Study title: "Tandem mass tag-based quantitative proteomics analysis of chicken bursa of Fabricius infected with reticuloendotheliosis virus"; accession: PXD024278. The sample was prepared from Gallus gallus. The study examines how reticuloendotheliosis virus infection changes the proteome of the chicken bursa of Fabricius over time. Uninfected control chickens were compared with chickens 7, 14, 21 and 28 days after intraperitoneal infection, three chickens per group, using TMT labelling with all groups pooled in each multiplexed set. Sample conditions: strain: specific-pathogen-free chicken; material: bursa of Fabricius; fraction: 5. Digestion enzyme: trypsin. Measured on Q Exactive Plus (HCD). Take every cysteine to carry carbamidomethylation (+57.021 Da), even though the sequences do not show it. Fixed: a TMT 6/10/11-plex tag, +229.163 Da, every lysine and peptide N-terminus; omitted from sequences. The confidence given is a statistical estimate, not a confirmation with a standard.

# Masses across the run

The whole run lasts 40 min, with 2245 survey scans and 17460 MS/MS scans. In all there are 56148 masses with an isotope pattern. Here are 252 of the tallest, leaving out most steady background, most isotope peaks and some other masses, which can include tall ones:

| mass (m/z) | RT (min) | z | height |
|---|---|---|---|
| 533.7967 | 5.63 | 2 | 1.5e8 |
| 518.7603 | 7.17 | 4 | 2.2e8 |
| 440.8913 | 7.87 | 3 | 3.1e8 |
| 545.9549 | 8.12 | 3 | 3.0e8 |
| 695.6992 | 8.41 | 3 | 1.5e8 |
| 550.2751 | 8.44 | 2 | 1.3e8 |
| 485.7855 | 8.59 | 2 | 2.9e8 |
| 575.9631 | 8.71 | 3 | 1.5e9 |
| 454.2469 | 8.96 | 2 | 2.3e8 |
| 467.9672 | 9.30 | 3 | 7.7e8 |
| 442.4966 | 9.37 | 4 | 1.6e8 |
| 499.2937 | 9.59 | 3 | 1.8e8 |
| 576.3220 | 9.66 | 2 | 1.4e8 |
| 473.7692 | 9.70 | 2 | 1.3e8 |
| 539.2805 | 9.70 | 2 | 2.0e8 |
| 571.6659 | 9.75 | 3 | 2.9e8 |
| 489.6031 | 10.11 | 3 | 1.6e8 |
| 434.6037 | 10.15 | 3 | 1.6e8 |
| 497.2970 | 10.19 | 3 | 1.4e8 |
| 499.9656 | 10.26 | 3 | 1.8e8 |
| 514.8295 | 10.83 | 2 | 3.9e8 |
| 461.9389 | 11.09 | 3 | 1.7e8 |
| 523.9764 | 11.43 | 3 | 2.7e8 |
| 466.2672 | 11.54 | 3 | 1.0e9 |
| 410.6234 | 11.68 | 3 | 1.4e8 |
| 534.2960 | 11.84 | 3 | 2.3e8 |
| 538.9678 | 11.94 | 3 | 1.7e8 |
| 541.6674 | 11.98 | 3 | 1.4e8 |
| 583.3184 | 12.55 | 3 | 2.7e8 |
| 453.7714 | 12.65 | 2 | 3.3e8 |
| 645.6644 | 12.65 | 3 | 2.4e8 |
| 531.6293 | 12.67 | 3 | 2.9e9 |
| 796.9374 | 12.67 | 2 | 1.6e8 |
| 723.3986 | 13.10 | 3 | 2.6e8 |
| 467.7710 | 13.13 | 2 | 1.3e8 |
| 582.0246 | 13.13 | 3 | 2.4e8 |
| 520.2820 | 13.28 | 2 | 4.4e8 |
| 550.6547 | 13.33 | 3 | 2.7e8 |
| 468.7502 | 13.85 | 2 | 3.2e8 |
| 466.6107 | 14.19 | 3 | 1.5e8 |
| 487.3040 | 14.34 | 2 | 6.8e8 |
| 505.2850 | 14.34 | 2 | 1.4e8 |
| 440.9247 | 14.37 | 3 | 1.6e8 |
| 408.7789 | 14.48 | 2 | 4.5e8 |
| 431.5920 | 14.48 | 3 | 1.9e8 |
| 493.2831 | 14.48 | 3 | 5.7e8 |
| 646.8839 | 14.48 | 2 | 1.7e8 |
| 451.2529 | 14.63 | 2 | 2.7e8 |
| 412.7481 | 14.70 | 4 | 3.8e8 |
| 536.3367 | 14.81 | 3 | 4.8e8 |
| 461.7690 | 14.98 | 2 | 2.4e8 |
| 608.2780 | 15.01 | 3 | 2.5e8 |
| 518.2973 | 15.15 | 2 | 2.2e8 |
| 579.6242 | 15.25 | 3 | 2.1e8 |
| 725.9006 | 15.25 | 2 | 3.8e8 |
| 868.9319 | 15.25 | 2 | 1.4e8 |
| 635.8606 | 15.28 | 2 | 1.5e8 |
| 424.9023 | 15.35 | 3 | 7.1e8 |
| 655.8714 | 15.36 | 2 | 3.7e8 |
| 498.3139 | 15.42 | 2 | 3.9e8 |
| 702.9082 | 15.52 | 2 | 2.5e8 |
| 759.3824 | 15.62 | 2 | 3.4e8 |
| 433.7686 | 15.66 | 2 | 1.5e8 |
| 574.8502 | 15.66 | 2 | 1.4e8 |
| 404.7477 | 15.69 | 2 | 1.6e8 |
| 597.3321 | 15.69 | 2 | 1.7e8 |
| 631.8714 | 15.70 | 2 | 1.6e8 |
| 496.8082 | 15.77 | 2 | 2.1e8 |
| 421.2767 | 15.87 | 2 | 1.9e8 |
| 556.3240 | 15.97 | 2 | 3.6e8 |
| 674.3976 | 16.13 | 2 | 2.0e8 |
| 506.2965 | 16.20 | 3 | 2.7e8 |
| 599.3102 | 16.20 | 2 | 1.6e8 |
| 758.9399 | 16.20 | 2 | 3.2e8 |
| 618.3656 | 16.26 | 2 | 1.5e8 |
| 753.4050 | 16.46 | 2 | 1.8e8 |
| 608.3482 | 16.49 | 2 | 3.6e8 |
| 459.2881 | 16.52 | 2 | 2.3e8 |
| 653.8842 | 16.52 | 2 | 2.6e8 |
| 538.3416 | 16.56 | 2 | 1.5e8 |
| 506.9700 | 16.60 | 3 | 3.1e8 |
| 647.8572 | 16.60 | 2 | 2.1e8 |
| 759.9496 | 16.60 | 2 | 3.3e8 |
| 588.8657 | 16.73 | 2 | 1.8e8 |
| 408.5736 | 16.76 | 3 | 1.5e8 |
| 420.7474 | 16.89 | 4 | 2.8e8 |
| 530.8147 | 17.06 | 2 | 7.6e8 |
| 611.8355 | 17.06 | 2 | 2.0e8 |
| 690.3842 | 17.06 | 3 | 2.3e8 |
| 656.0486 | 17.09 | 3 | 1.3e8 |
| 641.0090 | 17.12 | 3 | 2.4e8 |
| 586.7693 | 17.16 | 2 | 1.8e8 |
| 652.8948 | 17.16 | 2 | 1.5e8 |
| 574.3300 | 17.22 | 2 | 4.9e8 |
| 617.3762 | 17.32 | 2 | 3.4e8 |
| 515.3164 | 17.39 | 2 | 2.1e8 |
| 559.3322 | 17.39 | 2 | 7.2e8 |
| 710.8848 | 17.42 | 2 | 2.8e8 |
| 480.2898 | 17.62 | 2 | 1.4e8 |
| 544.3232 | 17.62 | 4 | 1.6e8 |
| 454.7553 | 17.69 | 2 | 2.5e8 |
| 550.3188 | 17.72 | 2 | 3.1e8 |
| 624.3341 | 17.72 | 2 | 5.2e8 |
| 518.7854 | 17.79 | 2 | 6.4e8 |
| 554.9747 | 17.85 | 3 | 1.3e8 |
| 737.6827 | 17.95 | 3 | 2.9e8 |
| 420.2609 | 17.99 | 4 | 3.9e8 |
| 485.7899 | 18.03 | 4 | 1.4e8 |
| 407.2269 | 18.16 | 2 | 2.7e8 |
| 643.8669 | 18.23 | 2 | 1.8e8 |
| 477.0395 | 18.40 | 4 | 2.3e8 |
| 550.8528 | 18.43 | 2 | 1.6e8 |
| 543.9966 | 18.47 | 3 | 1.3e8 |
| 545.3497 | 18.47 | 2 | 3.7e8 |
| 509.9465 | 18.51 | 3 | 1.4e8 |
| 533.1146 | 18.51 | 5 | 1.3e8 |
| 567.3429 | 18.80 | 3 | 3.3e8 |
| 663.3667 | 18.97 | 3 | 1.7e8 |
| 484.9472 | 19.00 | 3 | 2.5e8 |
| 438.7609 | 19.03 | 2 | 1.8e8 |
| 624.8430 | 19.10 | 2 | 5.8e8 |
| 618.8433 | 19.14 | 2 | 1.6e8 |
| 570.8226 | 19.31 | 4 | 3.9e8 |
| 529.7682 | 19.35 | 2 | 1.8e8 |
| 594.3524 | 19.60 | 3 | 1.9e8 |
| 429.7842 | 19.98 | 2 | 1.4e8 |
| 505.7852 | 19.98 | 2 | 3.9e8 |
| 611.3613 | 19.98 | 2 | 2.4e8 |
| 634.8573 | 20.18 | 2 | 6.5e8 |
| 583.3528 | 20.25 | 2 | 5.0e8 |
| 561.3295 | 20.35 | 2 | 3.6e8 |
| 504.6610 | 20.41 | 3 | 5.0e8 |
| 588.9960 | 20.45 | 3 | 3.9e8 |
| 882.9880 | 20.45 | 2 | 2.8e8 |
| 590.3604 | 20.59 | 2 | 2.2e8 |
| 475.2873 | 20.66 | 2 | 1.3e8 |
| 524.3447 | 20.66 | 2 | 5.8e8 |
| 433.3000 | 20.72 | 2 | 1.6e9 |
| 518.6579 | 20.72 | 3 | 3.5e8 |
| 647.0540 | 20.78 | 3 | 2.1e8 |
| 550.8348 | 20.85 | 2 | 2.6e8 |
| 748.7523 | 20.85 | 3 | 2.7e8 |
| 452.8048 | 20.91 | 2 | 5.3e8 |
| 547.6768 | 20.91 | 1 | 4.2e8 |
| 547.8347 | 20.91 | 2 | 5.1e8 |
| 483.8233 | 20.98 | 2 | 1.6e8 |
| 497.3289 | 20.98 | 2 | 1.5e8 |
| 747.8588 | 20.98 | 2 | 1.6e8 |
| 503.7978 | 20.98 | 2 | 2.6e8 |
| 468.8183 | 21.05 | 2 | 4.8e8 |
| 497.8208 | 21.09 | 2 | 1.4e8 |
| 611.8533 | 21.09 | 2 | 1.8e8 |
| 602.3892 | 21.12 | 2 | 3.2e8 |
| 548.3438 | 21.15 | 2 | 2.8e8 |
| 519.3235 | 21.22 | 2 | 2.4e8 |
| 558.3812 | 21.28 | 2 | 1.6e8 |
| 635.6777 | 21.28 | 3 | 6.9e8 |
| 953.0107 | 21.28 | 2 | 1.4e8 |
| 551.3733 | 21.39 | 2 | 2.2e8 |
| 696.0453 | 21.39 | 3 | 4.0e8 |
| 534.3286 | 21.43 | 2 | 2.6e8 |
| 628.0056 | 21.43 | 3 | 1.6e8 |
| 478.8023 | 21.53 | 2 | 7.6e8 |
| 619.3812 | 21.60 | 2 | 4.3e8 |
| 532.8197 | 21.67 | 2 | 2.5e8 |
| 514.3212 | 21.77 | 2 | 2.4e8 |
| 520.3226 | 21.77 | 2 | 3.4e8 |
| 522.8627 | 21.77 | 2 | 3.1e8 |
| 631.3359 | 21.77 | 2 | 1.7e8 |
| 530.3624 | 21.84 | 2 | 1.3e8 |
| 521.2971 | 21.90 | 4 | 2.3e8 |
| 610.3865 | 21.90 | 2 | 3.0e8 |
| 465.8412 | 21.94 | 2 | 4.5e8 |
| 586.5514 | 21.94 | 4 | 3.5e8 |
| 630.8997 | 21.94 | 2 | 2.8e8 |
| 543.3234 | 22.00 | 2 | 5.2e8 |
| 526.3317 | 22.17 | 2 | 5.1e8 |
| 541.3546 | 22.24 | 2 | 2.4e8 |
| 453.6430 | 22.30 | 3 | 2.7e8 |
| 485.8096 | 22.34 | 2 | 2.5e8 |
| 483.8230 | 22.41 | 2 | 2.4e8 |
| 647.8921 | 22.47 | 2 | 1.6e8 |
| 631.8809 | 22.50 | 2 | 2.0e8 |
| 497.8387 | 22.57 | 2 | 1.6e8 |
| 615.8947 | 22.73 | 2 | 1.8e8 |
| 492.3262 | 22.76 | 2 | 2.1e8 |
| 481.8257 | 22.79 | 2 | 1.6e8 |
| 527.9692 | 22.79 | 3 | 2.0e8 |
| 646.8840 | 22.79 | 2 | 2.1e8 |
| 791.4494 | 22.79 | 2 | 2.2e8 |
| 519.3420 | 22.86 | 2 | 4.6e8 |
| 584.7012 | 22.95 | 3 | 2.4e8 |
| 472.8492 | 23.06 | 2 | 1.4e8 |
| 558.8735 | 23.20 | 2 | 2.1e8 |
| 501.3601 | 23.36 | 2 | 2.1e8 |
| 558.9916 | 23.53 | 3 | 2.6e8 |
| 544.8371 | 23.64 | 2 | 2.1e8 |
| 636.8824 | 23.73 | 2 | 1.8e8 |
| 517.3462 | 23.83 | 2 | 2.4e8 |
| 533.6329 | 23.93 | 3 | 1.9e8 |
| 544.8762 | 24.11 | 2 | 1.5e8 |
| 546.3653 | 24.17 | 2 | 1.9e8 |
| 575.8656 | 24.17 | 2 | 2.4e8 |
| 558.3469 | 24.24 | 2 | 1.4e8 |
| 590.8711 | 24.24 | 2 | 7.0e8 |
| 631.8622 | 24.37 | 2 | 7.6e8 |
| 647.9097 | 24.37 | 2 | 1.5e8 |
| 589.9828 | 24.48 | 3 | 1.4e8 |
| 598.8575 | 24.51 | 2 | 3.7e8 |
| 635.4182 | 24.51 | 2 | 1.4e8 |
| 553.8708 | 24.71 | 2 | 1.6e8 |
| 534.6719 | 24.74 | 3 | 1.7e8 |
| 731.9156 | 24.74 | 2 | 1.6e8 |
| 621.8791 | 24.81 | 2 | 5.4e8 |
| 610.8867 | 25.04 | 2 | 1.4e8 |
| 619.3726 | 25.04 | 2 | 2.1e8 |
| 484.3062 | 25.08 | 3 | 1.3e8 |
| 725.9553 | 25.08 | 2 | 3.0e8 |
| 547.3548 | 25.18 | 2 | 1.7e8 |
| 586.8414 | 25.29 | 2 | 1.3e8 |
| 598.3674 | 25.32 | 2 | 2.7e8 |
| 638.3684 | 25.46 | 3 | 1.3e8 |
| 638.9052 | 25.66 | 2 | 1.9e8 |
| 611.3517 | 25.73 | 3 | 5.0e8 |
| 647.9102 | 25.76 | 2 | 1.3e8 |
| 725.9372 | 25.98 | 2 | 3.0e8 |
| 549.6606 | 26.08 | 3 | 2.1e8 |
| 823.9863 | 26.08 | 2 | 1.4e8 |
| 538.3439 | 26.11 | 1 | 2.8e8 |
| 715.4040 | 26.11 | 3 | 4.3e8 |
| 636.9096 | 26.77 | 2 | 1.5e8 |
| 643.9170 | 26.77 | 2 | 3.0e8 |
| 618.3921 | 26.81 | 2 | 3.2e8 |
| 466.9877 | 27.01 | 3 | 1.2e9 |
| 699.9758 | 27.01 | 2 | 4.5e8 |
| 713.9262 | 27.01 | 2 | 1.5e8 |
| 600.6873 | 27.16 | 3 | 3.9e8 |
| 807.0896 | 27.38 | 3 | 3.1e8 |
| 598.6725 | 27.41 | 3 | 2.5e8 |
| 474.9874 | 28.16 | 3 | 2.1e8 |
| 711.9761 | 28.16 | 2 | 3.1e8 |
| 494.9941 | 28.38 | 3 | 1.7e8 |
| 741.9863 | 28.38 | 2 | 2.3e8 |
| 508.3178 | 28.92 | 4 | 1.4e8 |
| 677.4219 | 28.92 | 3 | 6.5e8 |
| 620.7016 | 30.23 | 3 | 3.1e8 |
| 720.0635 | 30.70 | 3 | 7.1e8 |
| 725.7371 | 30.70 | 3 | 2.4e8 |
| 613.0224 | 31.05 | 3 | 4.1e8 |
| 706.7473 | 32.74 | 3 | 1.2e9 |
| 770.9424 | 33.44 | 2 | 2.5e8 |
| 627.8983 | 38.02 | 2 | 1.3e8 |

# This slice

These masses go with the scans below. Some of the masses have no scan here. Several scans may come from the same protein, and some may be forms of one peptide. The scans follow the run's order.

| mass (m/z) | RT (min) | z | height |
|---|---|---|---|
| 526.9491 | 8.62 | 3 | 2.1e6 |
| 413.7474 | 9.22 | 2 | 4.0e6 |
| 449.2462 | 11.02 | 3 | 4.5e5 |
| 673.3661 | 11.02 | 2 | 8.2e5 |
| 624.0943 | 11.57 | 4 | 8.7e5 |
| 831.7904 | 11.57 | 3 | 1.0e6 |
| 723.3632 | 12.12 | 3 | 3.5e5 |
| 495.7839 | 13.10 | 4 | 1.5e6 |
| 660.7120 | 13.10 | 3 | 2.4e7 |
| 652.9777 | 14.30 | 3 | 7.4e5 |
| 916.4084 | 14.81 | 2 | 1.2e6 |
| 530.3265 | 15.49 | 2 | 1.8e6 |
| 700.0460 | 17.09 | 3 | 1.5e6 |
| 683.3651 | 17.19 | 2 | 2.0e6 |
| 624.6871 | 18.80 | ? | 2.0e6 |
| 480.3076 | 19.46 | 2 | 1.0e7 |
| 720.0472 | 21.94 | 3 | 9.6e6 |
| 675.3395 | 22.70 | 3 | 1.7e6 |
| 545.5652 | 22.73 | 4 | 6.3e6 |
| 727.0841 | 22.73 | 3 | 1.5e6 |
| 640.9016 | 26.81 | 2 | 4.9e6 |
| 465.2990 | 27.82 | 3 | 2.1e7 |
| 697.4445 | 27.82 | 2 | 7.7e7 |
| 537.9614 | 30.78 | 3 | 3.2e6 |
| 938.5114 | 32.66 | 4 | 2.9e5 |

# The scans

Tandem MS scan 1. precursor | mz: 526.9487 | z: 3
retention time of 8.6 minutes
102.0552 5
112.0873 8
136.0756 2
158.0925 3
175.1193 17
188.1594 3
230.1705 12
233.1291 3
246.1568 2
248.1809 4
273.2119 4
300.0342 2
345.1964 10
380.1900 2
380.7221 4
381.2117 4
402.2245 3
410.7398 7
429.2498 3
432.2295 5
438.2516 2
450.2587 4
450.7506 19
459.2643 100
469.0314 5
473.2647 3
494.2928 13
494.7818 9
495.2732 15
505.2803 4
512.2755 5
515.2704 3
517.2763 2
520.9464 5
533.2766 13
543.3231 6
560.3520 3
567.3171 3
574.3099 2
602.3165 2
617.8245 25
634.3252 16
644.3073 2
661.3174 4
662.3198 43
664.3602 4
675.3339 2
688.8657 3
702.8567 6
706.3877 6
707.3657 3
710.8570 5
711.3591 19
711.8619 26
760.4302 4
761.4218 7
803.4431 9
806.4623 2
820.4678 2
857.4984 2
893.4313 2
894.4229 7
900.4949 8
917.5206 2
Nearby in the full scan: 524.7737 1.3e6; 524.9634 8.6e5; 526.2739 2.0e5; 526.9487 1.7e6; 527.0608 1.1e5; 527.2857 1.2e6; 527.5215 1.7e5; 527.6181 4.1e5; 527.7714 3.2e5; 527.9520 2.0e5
Matched peaks: none made
Top candidate: unknown

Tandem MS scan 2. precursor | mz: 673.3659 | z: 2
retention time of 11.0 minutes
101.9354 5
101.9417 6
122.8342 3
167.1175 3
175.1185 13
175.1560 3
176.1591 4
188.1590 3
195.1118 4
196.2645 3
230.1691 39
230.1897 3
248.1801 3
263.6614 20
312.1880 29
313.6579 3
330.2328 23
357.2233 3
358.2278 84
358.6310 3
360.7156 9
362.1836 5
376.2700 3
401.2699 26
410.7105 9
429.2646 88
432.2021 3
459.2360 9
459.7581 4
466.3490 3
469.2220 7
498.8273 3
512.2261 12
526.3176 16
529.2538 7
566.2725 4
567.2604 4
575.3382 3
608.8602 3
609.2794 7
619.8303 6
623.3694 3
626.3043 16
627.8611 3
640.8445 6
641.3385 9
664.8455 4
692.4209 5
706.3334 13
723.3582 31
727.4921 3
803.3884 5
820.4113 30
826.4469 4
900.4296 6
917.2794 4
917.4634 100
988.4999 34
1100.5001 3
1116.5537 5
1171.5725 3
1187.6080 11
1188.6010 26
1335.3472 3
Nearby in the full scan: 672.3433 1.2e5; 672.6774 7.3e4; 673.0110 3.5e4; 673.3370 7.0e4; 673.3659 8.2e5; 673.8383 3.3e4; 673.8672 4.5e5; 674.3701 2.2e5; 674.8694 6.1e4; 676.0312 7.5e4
Matched peaks: 175.1185: y1 +R, 432.2021: y3 +PC, 529.2538: y4 +P, 626.3043: y5 +P, 313.6579: y5²⁺, 723.3582: y6 +P, 362.1836: y6²⁺, 820.4113: y7 +P, 410.7105: y7²⁺, 917.4634: y8 +P, 459.2360: y8²⁺, 988.4999: y9 +A, 358.2278: b1 +Q, 429.2646: b2 +A, 526.3176: b3 +P, 623.3694: b4 +P, 512.2261: y4-NH3, 609.2794: y5-NH3, 706.3334: y6-NH3, 803.3884: y7-NH3, 900.4296: y8-NH3, 330.2328: a1, 401.2699: a2, 664.8455: precursor-NH3²⁺, 167.1175: internal PP-CO, 195.1118: internal PP, 230.1691: tag ion
Top candidate: QAPPPPPPCR 99%
Protein: Actin nucleation-promoting factor WASL (WASL, E1BTH9)

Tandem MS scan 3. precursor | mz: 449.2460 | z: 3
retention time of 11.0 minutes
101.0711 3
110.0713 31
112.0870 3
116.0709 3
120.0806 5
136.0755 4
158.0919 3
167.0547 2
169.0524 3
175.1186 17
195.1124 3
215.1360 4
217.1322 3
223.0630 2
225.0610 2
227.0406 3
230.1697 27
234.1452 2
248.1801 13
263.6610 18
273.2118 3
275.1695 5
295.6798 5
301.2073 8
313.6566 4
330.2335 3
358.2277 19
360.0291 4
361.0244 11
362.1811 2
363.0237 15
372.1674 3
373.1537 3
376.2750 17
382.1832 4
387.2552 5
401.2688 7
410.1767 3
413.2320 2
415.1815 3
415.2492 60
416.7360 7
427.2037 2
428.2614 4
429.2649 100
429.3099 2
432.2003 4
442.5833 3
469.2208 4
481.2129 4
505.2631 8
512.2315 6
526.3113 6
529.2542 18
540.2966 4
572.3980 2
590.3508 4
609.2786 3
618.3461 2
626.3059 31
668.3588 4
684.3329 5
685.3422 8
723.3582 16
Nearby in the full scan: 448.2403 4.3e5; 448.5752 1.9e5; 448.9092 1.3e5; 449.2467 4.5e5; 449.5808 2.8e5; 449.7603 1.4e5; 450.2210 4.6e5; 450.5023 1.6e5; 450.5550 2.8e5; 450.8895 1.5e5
The same neutral mass as scan 2, at another charge and at about the same time. Recurring here: scan 2's b3, y1, y3, y4, y5, y5²⁺, y6 and y6²⁺.
Matched peaks: 175.1186: y1 +R, 432.2003: y3 +PC, 529.2542: y4 +P, 626.3059: y5 +P, 313.6566: y5²⁺, 723.3582: y6 +P, 362.1811: y6²⁺, 358.2277: b1 +Q, 429.2649: b2 +A, 526.3113: b3 +P, 158.0919: y1-NH3, 512.2315: y4-NH3, 609.2786: y5-NH3, 330.2335: a1, 401.2688: a2, 195.1124: internal PP, 101.0711: Q immonium, 112.0870: R-NH3 immonium, 230.1697: tag ion
Top candidate: QAPPPPPPCR 99%
Protein: Actin nucleation-promoting factor WASL (WASL, E1BTH9)

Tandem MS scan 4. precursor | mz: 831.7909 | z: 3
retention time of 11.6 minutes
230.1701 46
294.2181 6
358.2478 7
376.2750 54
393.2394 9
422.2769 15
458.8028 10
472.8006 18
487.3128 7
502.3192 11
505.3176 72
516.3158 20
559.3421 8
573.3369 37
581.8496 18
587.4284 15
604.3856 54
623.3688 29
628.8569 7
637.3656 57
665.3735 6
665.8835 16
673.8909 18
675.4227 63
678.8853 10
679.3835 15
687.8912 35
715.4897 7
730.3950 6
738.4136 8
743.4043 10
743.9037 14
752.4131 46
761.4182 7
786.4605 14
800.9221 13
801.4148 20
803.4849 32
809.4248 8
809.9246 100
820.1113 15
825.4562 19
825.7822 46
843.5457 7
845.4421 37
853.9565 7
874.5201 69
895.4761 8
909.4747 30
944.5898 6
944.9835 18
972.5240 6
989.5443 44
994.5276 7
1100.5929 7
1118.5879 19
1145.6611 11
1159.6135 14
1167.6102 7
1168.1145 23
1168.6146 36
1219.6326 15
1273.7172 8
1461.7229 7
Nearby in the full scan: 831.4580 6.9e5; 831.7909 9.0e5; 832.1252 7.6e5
Matched peaks: 376.2750: y1 +K, 505.3176: y2 +E, 604.3856: y3 +V, 675.4227: y4 +A, 803.4849: y5 +Q, 874.5201: y6 +A, 989.5443: y7 +N[Deamidated], 1118.5879: y8 +E, 1219.6326: y9 +T, 1461.7229: y11 +NQ, 587.4284: b1 +K, 294.2181: b1²⁺, 715.4897: b2 +Q, 358.2478: b2²⁺, 843.5457: b3 +Q, 422.2769: b3²⁺, 944.5898: b4 +T, 472.8006: b4²⁺, 516.3158: b5²⁺ +S, 1145.6611: b6 +N, 573.3369: b6²⁺, 1273.7172: b7 +Q, 637.3656: b7²⁺, 687.8912: b8²⁺ +T, 752.4131: b9²⁺ +E, 809.9246: b10²⁺ +N[Deamidated], 845.4421: b11²⁺ +A, 909.4747: b12²⁺ +Q, 944.9835: b13²⁺ +A, 994.5276: b14²⁺ +V, 487.3128: y2-H2O, 786.4605: y5-NH3, 393.2394: y5-H2O²⁺, 972.5240: y7-NH3, 628.8569: b7-NH3²⁺, 678.8853: b8-H2O²⁺, 679.3835: b8-NH3²⁺, 743.4043: b9-H2O²⁺, 743.9037: b9-NH3²⁺, 800.9221: b10-H2O²⁺, 801.4148: b10-NH3²⁺, 825.4562: precursor-H2O³⁺, 825.7822: precursor-NH3³⁺, 230.1701: tag ion
Top candidate: KQQTSNQTEN[Deamidated]AQAVEK via the M+1 peak 90%
Protein: DBIRD complex subunit ZNF326 (ZNF326, Q5ZJ02)

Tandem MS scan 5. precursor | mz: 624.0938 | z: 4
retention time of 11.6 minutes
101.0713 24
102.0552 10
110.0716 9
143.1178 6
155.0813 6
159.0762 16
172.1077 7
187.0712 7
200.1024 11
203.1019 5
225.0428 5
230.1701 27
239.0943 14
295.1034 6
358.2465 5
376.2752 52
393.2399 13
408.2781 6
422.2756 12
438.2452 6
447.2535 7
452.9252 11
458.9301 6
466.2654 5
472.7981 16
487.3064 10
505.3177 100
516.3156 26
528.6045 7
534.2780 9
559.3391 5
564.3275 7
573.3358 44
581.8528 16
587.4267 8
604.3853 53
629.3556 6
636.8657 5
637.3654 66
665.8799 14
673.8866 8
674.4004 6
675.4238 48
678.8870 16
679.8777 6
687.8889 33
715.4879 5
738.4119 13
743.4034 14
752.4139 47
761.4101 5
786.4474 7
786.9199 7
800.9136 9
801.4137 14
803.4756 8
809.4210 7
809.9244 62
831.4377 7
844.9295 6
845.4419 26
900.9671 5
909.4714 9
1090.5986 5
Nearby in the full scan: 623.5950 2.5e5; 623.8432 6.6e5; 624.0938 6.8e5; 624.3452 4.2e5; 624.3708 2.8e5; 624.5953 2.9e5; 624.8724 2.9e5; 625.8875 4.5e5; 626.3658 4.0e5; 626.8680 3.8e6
Matched peaks: 376.2752: y1 +K, 505.3177: y2 +E, 604.3853: y3 +V, 675.4238: y4 +A, 803.4756: y5 +Q, 587.4267: b1 +K, 715.4879: b2 +Q, 358.2465: b2²⁺, 422.2756: b3²⁺ +Q, 472.7981: b4²⁺ +T, 516.3156: b5²⁺ +S, 573.3358: b6²⁺ +N, 637.3654: b7²⁺ +Q, 687.8889: b8²⁺ +T, 752.4139: b9²⁺ +E, 809.9244: b10²⁺ +N[Deamidated], 845.4419: b11²⁺ +A, 909.4714: b12²⁺ +Q, 487.3064: y2-H2O, 786.4474: y5-NH3, 393.2399: y5-H2O²⁺, 564.3275: b6-H2O²⁺, 678.8870: b8-H2O²⁺, 743.4034: b9-H2O²⁺, 800.9136: b10-H2O²⁺, 801.4137: b10-NH3²⁺, 159.0762: internal N[Deamidated]A-CO, 172.1077: internal AQ-CO, 187.0712: internal N[Deamidated]A, 200.1024: internal AQ, 101.0713: Q immonium, 102.0552: E immonium, 230.1701: tag ion
Top candidate: KQQTSNQTEN[Deamidated]AQAVEK via the M+1 peak 90%
Protein: DBIRD complex subunit ZNF326 (ZNF326, Q5ZJ02)

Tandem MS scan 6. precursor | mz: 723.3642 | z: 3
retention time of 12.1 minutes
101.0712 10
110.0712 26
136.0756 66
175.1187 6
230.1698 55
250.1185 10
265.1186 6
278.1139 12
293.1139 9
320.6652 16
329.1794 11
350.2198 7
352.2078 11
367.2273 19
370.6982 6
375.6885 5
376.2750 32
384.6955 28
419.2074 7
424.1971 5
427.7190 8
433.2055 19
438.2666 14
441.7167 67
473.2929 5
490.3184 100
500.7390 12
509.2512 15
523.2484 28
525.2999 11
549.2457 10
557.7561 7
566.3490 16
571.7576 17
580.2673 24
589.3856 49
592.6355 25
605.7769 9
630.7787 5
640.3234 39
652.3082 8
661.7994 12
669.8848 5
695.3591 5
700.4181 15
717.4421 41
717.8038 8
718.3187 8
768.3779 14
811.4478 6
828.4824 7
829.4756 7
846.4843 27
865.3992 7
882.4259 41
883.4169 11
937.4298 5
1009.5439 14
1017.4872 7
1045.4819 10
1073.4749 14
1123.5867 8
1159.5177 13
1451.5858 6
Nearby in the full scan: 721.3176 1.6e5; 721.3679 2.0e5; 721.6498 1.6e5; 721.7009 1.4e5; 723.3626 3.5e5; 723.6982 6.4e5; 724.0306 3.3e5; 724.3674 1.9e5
Matched peaks: 376.2750: y1 +K, 490.3184: y2 +N, 589.3856: y3 +V, 717.4421: y4 +Q, 846.4843: y5 +E, 1009.5439: y6 +Y, 1123.5867: y7 +N, 367.2273: b1 +H, 438.2666: b2 +A, 525.2999: b3 +S, 640.3234: b4 +D, 320.6652: b4²⁺, 768.3779: b5 +Q, 384.6955: b5²⁺, 882.4259: b6 +N, 441.7167: b6²⁺, 1045.4819: b7 +Y, 523.2484: b7²⁺, 1159.5177: b8 +N, 580.2673: b8²⁺, 661.7994: b9²⁺ +Y, 473.2929: y2-NH3, 700.4181: y4-NH3, 828.4824: y5-H2O, 375.6885: b5-H2O²⁺, 865.3992: b6-NH3, 433.2055: b6-NH3²⁺, 571.7576: b8-NH3²⁺, 717.8038: b10-NH3²⁺, 1017.4872: a7, 250.1185: internal NY-CO, 265.1186: internal YE-CO, 278.1139: internal NY, 293.1139: internal YE, 101.0712: Q immonium, 110.0712: H immonium, 136.0756: Y immonium, 230.1698: tag ion
Top candidate: HASDQNYNYEQVNK 99%
Protein: Zinc finger protein 507 (ZNF507, A0A8V0ZYV7)

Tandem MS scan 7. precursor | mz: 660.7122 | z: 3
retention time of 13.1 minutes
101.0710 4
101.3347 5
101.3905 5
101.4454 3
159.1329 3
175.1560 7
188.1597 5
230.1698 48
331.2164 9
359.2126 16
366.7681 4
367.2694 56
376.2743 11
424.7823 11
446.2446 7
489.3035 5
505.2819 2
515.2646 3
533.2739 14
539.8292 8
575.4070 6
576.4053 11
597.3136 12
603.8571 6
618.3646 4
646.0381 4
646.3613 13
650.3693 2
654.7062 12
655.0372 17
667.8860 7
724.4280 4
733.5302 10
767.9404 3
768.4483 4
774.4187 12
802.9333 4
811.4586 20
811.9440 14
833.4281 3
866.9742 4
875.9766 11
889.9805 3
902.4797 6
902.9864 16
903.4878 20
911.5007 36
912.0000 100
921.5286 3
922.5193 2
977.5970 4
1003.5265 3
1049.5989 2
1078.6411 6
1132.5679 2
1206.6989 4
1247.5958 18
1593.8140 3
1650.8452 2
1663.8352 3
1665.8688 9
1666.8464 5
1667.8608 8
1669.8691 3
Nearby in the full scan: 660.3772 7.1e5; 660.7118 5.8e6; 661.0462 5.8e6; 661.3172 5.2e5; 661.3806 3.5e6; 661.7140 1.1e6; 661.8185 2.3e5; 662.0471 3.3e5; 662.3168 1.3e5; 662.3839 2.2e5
Matched peaks: 376.2743: y1 +K, 733.5302: y2 +K, 367.2694: y2²⁺, 424.7823: y3²⁺ +D, 977.5970: y4 +E, 489.3035: y4²⁺, 1078.6411: y5 +T, 539.8292: y5²⁺, 1206.6989: y6 +Q, 603.8571: y6²⁺, 667.8860: y7²⁺ +Q, 724.4280: y8²⁺ +L, 767.9404: y9²⁺ +S, 811.4586: y10²⁺ +S, 359.2126: b1 +E, 446.2446: b2 +S, 533.2739: b3 +S, 646.3613: b4 +L, 774.4187: b5 +Q, 902.4797: b6 +Q, 1003.5265: b7 +T, 1132.5679: b8 +E, 1247.5958: b9 +D, 802.9333: b10²⁺ +K, 515.2646: b3-H2O, 331.2164: a1, 505.2819: a3, 618.3646: a4, 654.7062: precursor-H2O³⁺, 655.0372: precursor-NH3³⁺, 101.0710: Q immonium, 230.1698: tag ion, 768.4483: y9²⁺ M+1
Top candidate: ESSLQQTEDKK 99%
Protein: Serine/threonine-protein phosphatase 4 regulatory subunit 2 (PPP4R2, Q5ZMU6)

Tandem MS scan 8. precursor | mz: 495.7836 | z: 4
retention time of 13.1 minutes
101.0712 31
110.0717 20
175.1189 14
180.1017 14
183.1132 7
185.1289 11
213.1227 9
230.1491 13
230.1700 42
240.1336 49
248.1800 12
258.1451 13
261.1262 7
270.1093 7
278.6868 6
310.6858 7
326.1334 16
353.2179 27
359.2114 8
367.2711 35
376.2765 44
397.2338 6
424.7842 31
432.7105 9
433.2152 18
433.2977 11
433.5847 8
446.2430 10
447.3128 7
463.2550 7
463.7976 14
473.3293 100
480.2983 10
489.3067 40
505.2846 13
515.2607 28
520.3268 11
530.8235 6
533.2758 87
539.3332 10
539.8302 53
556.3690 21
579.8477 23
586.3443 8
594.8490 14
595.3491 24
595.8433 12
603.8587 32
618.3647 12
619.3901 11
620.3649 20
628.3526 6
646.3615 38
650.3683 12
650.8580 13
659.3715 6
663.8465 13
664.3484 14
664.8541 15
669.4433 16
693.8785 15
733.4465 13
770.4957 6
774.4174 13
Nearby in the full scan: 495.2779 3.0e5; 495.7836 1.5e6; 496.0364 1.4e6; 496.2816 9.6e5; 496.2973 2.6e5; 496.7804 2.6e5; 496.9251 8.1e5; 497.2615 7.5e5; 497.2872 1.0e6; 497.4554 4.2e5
Same neutral mass as scan 7, in a different charge state and at about the same time. The peaks in common include that scan's b4, b5, y1, y2²⁺, y3²⁺, y4²⁺, y5²⁺ and y6²⁺.
Matched peaks: 376.2765: y1 +K, 367.2711: y2²⁺ +K, 424.7842: y3²⁺ +D, 489.3067: y4²⁺ +E, 539.8302: y5²⁺ +T, 603.8587: y6²⁺ +Q, 359.2114: b1 +E, 446.2430: b2 +S, 533.2758: b3 +S, 646.3615: b4 +L, 774.4174: b5 +Q, 480.2983: y4-H2O²⁺, 530.8235: y5-H2O²⁺, 594.8490: y6-H2O²⁺, 595.3491: y6-NH3²⁺, 659.3715: y7-NH3²⁺, 628.3526: b4-H2O, 505.2846: a3, 618.3647: a4, 101.0712: Q immonium, 230.1700: tag ion
Top candidate: ESSLQQTEDKK 99%
Protein: Serine/threonine-protein phosphatase 4 regulatory subunit 2 (PPP4R2, Q5ZMU6)

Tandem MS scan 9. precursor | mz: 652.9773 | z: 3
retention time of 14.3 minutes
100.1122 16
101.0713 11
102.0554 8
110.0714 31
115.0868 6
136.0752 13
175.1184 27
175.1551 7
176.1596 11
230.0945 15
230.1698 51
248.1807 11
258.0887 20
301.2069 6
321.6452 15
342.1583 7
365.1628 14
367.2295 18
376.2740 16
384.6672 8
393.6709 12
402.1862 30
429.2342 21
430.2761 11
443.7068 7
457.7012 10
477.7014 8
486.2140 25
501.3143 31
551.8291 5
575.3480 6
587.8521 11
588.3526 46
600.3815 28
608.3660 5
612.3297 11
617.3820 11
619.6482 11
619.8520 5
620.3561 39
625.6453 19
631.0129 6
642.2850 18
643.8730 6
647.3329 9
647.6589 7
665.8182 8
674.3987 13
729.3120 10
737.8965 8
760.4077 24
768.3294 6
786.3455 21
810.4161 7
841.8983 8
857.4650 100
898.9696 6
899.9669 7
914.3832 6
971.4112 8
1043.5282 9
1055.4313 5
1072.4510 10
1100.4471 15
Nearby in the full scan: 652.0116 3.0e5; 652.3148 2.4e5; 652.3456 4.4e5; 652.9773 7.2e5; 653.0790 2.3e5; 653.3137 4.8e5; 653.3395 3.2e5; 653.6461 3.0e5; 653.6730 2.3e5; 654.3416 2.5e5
Matched peaks: none made
Top candidate: no confident match

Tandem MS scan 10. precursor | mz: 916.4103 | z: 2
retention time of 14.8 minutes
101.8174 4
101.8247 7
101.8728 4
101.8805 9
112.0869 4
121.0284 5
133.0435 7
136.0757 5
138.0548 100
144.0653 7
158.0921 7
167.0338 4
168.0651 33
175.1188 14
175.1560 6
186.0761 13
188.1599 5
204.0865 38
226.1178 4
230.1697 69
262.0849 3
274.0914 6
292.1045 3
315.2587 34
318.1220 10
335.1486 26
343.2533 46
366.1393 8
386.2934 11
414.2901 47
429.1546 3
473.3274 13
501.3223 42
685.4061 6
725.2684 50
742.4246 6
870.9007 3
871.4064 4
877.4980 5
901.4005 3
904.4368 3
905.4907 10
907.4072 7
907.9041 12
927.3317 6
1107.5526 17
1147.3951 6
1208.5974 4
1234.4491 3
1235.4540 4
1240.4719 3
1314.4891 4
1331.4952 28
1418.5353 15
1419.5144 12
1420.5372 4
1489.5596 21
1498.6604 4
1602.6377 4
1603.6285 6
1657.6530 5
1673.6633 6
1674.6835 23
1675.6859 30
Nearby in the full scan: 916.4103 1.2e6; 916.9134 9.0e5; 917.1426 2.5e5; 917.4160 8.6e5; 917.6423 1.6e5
Matched peaks: 175.1188: y1 +R, 335.1486: y2 +C, 725.2684: y5 +TCE, 927.3317: y7 +SD, 1234.4491: y10 +SGY, 1331.4952: y11 +P, 1418.5353: y12 +S, 1489.5596: y13 +A, 343.2533: b1 +L, 414.2901: b2 +A, 501.3223: b3 +S, 685.4061: b5 +PS, 742.4246: b6 +G, 905.4907: b7 +Y, 1107.5526: b9 +SD, 1208.5974: b10 +T, 158.0921: y1-NH3, 318.1220: y2-NH3, 315.2587: a1, 386.2934: a2, 473.3274: a3, 877.4980: a7, 907.4072: precursor-H2O²⁺, 907.9041: precursor-NH3²⁺, 262.0849: internal TC, 112.0869: R-NH3 immonium, 133.0435: C(cam) immonium, 136.0757: Y immonium, 230.1697: tag ion, 1235.4540: y10 M+1
Top candidate: LASPSGYSDTCECR 99%
Protein: E3 ubiquitin-protein ligase (DTX2, A0A3Q2TTJ2)

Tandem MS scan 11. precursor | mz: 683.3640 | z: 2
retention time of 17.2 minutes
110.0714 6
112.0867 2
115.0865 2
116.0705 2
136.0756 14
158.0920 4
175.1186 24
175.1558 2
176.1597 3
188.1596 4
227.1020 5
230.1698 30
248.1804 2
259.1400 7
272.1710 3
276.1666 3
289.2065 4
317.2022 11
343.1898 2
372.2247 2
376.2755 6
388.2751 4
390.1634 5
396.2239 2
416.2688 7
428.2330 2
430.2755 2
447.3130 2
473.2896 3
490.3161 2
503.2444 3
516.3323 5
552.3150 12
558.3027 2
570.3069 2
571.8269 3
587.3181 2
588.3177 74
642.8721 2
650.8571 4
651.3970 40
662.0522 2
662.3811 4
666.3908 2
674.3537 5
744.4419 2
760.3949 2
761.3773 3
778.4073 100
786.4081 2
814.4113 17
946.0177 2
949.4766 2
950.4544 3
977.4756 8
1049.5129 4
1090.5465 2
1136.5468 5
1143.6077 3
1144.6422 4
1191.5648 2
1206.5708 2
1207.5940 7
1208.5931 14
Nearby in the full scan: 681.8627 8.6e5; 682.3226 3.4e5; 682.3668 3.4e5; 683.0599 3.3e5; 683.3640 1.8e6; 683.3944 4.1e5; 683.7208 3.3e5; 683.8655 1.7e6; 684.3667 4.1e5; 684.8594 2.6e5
Matched peaks: 175.1186: y1 +R, 276.1666: y2 +T, 552.3150: y4 +YL, 778.4073: y6 +PE, 950.4544: y8 +GD, 1049.5129: y9 +V, 317.2022: b1 +S, 416.2688: b2 +V, 473.2896: b3 +G, 588.3177: b4 +D, 814.4113: b6 +PE, 977.4756: b7 +Y, 1090.5465: b8 +L, 158.0920: y1-NH3, 259.1400: y2-NH3, 372.2247: y3-NH3, 760.3949: y6-H2O, 761.3773: y6-NH3, 570.3069: b4-H2O, 289.2065: a1, 388.2751: a2, 949.4766: a7, 674.3537: precursor-H2O²⁺, 227.1020: internal PE, 390.1634: internal PEY, 112.0867: R-NH3 immonium, 136.0756: Y immonium, 230.1698: tag ion
Top candidate: SVGDPEYLTR 99%
Protein: Centrosomal protein of 41 kDa (CEP41, E1C065)

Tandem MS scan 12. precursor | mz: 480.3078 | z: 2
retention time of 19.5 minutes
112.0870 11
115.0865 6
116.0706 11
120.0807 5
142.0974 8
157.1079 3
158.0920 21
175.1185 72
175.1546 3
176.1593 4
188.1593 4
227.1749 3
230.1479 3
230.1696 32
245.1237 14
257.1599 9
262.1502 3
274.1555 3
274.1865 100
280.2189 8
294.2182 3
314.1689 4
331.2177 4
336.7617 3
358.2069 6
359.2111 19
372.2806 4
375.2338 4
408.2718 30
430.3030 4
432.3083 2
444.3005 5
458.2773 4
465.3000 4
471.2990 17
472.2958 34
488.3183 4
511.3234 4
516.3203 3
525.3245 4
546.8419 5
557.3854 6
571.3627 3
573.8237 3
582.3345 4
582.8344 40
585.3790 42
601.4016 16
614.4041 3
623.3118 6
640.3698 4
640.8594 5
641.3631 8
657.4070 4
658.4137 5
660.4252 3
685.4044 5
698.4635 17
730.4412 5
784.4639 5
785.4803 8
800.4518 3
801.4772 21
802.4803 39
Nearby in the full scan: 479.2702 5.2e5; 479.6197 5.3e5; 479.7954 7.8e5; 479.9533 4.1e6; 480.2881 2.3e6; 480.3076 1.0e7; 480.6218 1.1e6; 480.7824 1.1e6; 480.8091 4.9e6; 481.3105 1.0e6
Matched peaks: none made
Top candidate: not identified

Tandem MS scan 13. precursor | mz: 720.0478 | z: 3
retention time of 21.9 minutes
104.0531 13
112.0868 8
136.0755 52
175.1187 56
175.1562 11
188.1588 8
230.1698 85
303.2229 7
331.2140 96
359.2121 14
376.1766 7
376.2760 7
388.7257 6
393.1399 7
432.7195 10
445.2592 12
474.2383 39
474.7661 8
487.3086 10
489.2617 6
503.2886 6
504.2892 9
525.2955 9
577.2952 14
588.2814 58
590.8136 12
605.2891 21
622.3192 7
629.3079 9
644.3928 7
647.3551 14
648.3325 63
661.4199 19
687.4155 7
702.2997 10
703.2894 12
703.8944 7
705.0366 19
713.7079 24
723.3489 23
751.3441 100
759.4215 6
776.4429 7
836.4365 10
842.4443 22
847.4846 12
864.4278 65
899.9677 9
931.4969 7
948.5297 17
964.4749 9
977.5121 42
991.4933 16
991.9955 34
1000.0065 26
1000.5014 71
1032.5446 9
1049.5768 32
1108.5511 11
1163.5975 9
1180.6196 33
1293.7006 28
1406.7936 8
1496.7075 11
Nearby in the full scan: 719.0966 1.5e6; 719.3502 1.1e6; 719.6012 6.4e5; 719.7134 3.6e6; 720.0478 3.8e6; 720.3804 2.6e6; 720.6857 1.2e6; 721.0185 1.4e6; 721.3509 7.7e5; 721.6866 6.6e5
Matched peaks: 175.1187: y1 +R, 661.4199: y3 +KE, 331.2140: y3²⁺, 776.4429: y4 +D, 388.7257: y4²⁺, 847.4846: y5 +A, 948.5297: y6 +T, 474.7661: y6²⁺, 1049.5768: y7 +T, 525.2955: y7²⁺, 1180.6196: y8 +M, 590.8136: y8²⁺, 1293.7006: y9 +L, 647.3551: y9²⁺, 1406.7936: y10 +I, 703.8944: y10²⁺, 842.4443: y12²⁺ +NY, 899.9677: y13²⁺ +D, 359.2121: b1 +E, 474.2383: b2 +D, 588.2814: b3 +N, 751.3441: b4 +Y, 864.4278: b5 +I, 977.5121: b6 +L, 1108.5511: b7 +M, 1496.7075: b11, 991.9955: b13²⁺ +KE, 644.3928: y3-NH3, 759.4215: y4-NH3, 931.4969: y6-NH3, 1032.5446: y7-NH3, 1163.5975: y8-NH3, 723.3489: a4, 836.4365: a5, 713.7079: precursor-H2O³⁺, 393.1399: internal DNY, 487.3086: internal KE, 104.0531: M immonium, 112.0868: R-NH3 immonium, 136.0755: Y immonium, 230.1698: tag ion
Top candidate: EDNYILMTTADKER via the M+1 peak 99%
Protein: Endoplasmic reticulum lectin (ERLEC1, A0A8V0YZ57)

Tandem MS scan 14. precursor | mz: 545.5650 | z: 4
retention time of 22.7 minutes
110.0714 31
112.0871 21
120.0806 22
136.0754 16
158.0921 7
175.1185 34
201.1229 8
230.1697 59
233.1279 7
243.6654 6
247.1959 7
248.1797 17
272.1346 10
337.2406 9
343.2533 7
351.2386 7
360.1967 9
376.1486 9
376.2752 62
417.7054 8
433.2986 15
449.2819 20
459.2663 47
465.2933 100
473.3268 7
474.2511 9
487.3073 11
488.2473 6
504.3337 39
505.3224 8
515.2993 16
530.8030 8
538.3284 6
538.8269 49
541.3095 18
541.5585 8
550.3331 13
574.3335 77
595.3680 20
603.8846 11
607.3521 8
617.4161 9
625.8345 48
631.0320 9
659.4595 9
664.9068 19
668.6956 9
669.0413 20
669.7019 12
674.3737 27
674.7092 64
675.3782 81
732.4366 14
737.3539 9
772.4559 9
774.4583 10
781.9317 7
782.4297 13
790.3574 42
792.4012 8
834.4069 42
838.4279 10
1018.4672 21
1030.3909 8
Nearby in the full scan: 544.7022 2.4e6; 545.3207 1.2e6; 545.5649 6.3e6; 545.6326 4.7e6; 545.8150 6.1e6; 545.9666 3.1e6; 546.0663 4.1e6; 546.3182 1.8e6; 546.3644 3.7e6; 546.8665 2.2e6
Matched peaks: 175.1185: y1 +R, 360.1967: y3 +AN, 459.2663: y4 +V, 737.3539: y6 +YD, 834.4069: y7 +P, 417.7054: y7²⁺, 625.8345: y10²⁺ +FIR, 351.2386: b2²⁺ +NK, 465.2933: b4²⁺ +LD, 538.8269: b5²⁺ +F, 595.3680: b6²⁺ +I, 449.2819: b7³⁺ +R, 574.3335: b10³⁺ +PYD, 607.3521: b11³⁺ +V, 631.0320: b12³⁺ +A, 669.0413: b13³⁺ +N, 158.0921: y1-NH3, 272.1346: y2-NH3, 664.9068: b7-NH3²⁺, 541.3095: precursor-NH3⁴⁺, 376.1486: internal PYD, 112.0871: R-NH3 immonium, 120.0806: F immonium, 136.0754: Y immonium, 230.1697: tag ion, 541.5585: precursor-NH3⁴⁺ M+1
Top candidate: NKLDFIRPYDVANR 99%
Protein: Proteasome subunit beta (cpsmb7, Q7ZT63)
Likely co-fragmented peptide: GLDCDIDIQK (3+, m/z 545.63): 376.2752: y1, 504.3337: y2, 515.2993: b3, 617.4161: y3, 790.3574: b5, 1018.4672: b7

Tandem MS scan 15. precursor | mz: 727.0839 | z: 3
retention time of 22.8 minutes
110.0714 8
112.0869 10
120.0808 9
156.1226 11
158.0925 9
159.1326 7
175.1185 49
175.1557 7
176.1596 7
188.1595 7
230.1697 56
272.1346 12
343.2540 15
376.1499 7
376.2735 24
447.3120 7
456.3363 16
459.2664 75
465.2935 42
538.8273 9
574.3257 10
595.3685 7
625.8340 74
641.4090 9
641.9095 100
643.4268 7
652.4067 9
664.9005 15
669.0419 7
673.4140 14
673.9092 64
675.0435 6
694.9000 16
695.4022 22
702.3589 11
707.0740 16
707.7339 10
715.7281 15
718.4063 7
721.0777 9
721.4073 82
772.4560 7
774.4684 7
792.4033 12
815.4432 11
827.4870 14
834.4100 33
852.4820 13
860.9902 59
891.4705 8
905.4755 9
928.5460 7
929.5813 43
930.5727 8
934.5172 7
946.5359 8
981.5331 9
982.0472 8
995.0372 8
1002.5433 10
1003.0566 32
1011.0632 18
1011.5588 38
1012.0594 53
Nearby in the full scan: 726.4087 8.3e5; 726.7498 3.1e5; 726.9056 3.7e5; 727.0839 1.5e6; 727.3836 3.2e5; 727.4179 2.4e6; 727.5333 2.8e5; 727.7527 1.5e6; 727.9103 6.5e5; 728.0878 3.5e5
The same neutral mass as scan 14, at another charge and at about the same time. The peaks in common include scan 14's b4²⁺, b5²⁺, b6²⁺, y1, y4, y7 and y10²⁺.
Matched peaks: 175.1185: y1 +R, 459.2664: y4 +VAN, 834.4100: y7 +PYD, 625.8340: y10²⁺ +FIR, 929.5813: b4, 465.2935: b4²⁺, 538.8273: b5²⁺ +F, 595.3685: b6²⁺ +I, 673.4140: b7²⁺ +R, 860.9902: b10²⁺ +PYD, 1003.0566: b13²⁺ +VAN, 158.0925: y1-NH3, 272.1346: y2-NH3, 664.9005: b7-NH3²⁺, 852.4820: b10-NH3²⁺, 721.0777: precursor-H2O³⁺, 721.4073: precursor-NH3³⁺, 376.1499: internal PYD, 112.0869: R-NH3 immonium, 120.0808: F immonium, 230.1697: tag ion
Top candidate: NKLDFIRPYDVANR 90%
Protein: Proteasome subunit beta (cpsmb7, Q7ZT63)

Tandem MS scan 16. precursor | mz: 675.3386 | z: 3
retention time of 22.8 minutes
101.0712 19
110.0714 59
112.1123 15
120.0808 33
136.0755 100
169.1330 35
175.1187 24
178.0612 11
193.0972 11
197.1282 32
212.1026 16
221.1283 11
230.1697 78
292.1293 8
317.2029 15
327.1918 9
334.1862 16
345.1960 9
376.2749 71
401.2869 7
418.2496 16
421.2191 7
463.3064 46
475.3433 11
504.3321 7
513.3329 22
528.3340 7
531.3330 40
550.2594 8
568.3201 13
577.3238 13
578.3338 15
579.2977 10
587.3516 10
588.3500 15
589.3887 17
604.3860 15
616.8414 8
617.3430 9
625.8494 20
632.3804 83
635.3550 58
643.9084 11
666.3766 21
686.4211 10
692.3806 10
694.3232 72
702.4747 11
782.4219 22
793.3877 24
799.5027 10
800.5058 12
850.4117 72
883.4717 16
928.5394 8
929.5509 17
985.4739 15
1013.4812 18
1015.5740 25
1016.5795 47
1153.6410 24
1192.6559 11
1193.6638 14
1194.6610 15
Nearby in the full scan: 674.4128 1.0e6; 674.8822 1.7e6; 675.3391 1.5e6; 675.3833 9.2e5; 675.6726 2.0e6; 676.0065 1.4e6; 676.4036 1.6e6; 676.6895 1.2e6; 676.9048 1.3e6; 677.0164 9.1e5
Matched peaks: 376.2749: y1 +K, 463.3064: y2 +S, 578.3338: y3 +D, 635.3550: y4 +G, 782.4219: y5 +F, 883.4717: y6 +T, 345.1960: b1 +D, 579.2977: b3 +AY, 694.3232: b4 +D, 793.3877: b5 +V, 850.4117: b6 +G, 1013.4812: b7 +Y, 617.3430: y4-H2O, 317.2029: a1, 985.4739: a7, 101.0712: Q immonium, 120.0808: F immonium, 136.0755: Y immonium, 230.1697: tag ion
Top candidate: DAYDVGYQTFGDSK 99%
Protein: DBIRD complex subunit ZNF326 (ZNF326, Q5ZJ02)

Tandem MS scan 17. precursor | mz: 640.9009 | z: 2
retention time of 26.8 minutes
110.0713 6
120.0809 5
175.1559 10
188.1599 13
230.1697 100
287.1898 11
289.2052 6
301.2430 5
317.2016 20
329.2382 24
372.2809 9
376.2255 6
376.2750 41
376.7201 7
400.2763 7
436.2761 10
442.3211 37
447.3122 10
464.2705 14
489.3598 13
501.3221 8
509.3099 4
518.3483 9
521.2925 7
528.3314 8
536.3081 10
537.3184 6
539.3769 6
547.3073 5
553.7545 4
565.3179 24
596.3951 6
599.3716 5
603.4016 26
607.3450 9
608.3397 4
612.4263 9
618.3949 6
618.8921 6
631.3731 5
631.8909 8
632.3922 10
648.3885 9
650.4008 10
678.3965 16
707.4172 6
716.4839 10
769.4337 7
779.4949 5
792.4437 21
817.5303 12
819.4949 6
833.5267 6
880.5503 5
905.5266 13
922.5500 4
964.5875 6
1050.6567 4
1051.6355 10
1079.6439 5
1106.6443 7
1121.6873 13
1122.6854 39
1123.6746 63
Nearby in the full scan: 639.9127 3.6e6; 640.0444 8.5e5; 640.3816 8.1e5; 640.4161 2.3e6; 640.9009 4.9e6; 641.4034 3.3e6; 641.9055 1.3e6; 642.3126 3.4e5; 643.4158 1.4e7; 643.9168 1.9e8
Matched peaks: 376.2750: y1 +K, 489.3598: y2 +L, 603.4016: y3 +N, 716.4839: y4 +I, 817.5303: y5 +T, 317.2016: b1 +S, 464.2705: b2 +F, 565.3179: b3 +T, 678.3965: b4 +I, 792.4437: b5 +N, 905.5266: b6 +L, 547.3073: b3-H2O, 289.2052: a1, 436.2761: a2, 537.3184: a3, 631.8909: precursor-H2O²⁺, 632.3922: precursor-NH3²⁺, 120.0809: F immonium, 230.1697: tag ion
Top candidate: SFTINLK 99%
Protein: Galectin (LGALS8, A0A8V0Y4R3)

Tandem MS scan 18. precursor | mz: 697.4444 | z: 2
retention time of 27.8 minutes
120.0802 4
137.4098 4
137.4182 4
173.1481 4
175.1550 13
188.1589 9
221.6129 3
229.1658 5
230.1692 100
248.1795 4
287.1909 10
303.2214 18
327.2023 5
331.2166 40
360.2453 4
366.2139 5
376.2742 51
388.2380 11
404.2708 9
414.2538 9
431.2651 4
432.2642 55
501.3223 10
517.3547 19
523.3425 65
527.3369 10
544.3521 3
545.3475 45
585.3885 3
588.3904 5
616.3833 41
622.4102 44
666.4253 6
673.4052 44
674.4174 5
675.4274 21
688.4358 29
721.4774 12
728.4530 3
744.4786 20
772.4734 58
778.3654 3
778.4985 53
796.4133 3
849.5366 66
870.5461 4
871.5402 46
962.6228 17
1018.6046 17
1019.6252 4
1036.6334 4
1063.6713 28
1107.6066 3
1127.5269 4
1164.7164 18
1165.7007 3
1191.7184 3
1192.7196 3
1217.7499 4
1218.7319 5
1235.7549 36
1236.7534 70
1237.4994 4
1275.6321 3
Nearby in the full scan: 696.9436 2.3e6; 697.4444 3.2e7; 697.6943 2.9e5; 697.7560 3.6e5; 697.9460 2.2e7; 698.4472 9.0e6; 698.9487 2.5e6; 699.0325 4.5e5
Matched peaks: 376.2742: y1 +K, 523.3425: y2 +F, 622.4102: y3 +V, 721.4774: y4 +V, 778.4985: y5 +G, 849.5366: y6 +A, 962.6228: y7 +I, 1063.6713: y8 +T, 331.2166: b1 +T, 432.2642: b2 +T, 545.3475: b3 +I, 616.3833: b4 +A, 673.4052: b5 +G, 772.4734: b6 +V, 871.5402: b7 +V, 1018.6046: b8 +F, 414.2538: b2-H2O, 527.3369: b3-H2O, 303.2214: a1, 404.2708: a2, 517.3547: a3, 588.3904: a4, 744.4786: a6, 688.4358: precursor-H2O²⁺, 327.2023: internal AGVV, 120.0802: F immonium, 230.1692: tag ion
Top candidate: TTIAGVVFK 99%
Protein: Proteasome subunit beta (cpsmb7, Q7ZT63)

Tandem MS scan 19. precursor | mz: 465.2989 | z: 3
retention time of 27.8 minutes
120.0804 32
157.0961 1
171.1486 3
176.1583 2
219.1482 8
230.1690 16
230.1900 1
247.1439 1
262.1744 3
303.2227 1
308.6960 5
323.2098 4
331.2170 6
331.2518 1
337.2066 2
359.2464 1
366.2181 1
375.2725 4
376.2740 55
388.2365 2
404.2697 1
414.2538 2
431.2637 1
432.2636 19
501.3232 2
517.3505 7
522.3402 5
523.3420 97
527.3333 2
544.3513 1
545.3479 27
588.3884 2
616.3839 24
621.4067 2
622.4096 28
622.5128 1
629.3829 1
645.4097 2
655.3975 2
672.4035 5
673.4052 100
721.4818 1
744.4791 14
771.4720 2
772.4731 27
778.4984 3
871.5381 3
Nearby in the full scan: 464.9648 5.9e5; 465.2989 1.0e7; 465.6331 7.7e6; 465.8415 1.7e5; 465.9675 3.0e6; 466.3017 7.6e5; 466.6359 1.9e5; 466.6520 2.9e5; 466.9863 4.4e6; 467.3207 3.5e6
The same neutral mass as scan 18, in a different charge state and at about the same time. Shared peaks include scan 18's b5, b6, b7, y1, y2, y3, y4 and y5.
Matched peaks: 376.2740: y1 +K, 523.3420: y2 +F, 262.1744: y2²⁺, 622.4096: y3 +V, 721.4818: y4 +V, 778.4984: y5 +G, 331.2170: b1 +T, 432.2636: b2 +T, 545.3479: b3 +I, 616.3839: b4 +A, 673.4052: b5 +G, 772.4731: b6 +V, 871.5381: b7 +V, 359.2464: y1-NH3, 414.2538: b2-H2O, 527.3333: b3-H2O, 655.3975: b5-H2O, 303.2227: a1, 404.2697: a2, 517.3505: a3, 588.3884: a4, 645.4097: a5, 744.4791: a6, 157.0961: internal GV, 219.1482: internal VF-CO, 247.1439: internal VF, 120.0804: F immonium, 230.1690: tag ion
Top candidate: TTIAGVVFK 99%
Protein: Proteasome subunit beta (cpsmb7, Q7ZT63)

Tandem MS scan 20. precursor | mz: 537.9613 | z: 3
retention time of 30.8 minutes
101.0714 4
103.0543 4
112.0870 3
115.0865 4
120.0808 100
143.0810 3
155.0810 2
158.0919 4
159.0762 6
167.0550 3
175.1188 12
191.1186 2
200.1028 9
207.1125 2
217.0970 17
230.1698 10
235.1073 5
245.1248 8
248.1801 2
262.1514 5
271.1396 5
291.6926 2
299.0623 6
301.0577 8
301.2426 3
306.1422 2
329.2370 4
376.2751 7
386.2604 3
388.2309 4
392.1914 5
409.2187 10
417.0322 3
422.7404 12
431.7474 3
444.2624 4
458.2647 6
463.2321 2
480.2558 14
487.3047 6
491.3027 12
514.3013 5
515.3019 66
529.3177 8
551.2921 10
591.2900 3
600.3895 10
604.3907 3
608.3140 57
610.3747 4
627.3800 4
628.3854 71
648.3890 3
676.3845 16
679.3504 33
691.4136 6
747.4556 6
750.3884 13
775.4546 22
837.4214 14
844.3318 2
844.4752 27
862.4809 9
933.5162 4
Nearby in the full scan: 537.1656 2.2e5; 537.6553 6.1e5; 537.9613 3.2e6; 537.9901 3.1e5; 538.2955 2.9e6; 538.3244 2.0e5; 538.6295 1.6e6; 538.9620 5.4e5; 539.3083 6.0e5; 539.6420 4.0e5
Matched peaks: 175.1188: y1 +R, 262.1514: y2 +S, 409.2187: y3 +F, 480.2558: y4 +A, 551.2921: y5 +A, 608.3140: y6 +G, 679.3504: y7 +A, 750.3884: y8 +A, 837.4214: y9 +S, 329.2370: b1 +V, 386.2604: b2 +G, 515.3019: b3 +E, 628.3854: b4 +I, 775.4546: b5 +F, 862.4809: b6 +S, 933.5162: b7 +A, 158.0919: y1-NH3, 245.1248: y2-NH3, 392.1914: y3-NH3, 463.2321: y4-NH3, 591.2900: y6-NH3, 610.3747: b4-H2O, 844.4752: b6-H2O, 301.2426: a1, 487.3047: a3, 600.3895: a4, 747.4556: a5, 115.0865: internal AA-CO, 143.0810: internal AA, 159.0762: internal SA, 200.1028: internal AAG, 207.1125: internal FS-CO, 217.0970: internal FS-H2O, 235.1073: internal FS, 271.1396: internal AAGA, 306.1422: internal FSA, 112.0870: R-NH3 immonium, 120.0808: F immonium, 230.1698: tag ion
Top candidate: VGEIFSAAGAAFSR 99%
Protein: Chromatin complexes subunit BAP18 (CUNH17orf49, A0A8V0X5D0)

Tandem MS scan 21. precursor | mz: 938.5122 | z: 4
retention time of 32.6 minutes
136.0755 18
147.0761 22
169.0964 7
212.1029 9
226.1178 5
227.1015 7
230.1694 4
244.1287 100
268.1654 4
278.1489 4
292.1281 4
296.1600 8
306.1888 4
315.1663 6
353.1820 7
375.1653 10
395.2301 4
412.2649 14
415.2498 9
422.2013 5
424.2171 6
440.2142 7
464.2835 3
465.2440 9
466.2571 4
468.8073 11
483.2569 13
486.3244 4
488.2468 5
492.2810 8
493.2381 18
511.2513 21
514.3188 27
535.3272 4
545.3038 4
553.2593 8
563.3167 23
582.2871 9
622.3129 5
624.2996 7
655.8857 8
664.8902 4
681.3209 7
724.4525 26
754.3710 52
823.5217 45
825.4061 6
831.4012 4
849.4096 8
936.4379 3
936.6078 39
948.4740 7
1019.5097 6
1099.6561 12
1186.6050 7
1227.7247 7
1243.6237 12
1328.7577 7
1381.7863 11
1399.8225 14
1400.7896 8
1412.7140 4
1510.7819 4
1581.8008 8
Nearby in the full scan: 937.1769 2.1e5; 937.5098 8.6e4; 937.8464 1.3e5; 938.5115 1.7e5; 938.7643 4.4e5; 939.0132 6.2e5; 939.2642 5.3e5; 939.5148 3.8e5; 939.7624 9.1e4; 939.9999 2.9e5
Matched peaks: none made
Top candidate: no confident match

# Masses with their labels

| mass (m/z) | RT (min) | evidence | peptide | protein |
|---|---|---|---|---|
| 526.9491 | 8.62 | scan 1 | unknown | - |
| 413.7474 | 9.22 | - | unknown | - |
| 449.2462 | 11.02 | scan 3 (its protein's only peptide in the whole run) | QAPPPPPPCR | WASL (rests on one peptide) |
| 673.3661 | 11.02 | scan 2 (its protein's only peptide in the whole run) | QAPPPPPPCR | WASL (rests on one peptide) |
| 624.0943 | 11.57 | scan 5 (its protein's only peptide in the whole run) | KQQTSNQTEN[Deamidated]AQAVEK via the M+1 peak | ZNF326 (rests on one peptide) |
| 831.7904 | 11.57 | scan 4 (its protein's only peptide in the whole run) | KQQTSNQTEN[Deamidated]AQAVEK via the M+1 peak | ZNF326 (rests on one peptide) |
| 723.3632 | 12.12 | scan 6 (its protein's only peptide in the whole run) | HASDQNYNYEQVNK | ZNF507 (rests on one peptide) |
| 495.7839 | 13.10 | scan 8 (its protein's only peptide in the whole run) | ESSLQQTEDKK | PPP4R2 (rests on one peptide) |
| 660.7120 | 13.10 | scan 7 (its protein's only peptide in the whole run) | ESSLQQTEDKK | PPP4R2 (rests on one peptide) |
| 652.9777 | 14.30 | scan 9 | unknown | - |
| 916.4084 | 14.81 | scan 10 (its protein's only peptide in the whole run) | LASPSGYSDTCECR | DTX2 (rests on one peptide) |
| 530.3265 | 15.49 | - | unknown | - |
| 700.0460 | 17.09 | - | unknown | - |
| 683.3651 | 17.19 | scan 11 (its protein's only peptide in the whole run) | SVGDPEYLTR | CEP41 (rests on one peptide) |
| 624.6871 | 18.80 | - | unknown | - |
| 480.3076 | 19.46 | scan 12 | unknown | - |
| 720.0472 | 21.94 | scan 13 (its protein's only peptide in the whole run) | EDNYILMTTADKER via the M+1 peak | ERLEC1 (rests on one peptide) |
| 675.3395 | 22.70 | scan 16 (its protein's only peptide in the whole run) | DAYDVGYQTFGDSK | ZNF326 (rests on one peptide) |
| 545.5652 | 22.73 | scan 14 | NKLDFIRPYDVANR | cpsmb7 |
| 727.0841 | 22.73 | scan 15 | NKLDFIRPYDVANR | cpsmb7 |
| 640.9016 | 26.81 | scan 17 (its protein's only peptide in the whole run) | SFTINLK | LGALS8 (rests on one peptide) |
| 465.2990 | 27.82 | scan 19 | TTIAGVVFK | cpsmb7 |
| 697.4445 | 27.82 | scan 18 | TTIAGVVFK | cpsmb7 |
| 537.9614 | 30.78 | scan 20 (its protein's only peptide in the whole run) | VGEIFSAAGAAFSR | CUNH17orf49 (rests on one peptide) |
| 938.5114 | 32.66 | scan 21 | unknown | - |

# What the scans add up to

- Scans 4, 5 and 16: 2 peptides of DBIRD complex subunit ZNF326 (ZNF326, Q5ZJ02). These scans cover residues 305-318 and 417-432 of its 566 residues.
- Scans 14, 15, 18 and 19: 2 peptides of Proteasome subunit beta (cpsmb7, Q7ZT63). These scans cover residues 44-52 and 224-237 of its 277 residues.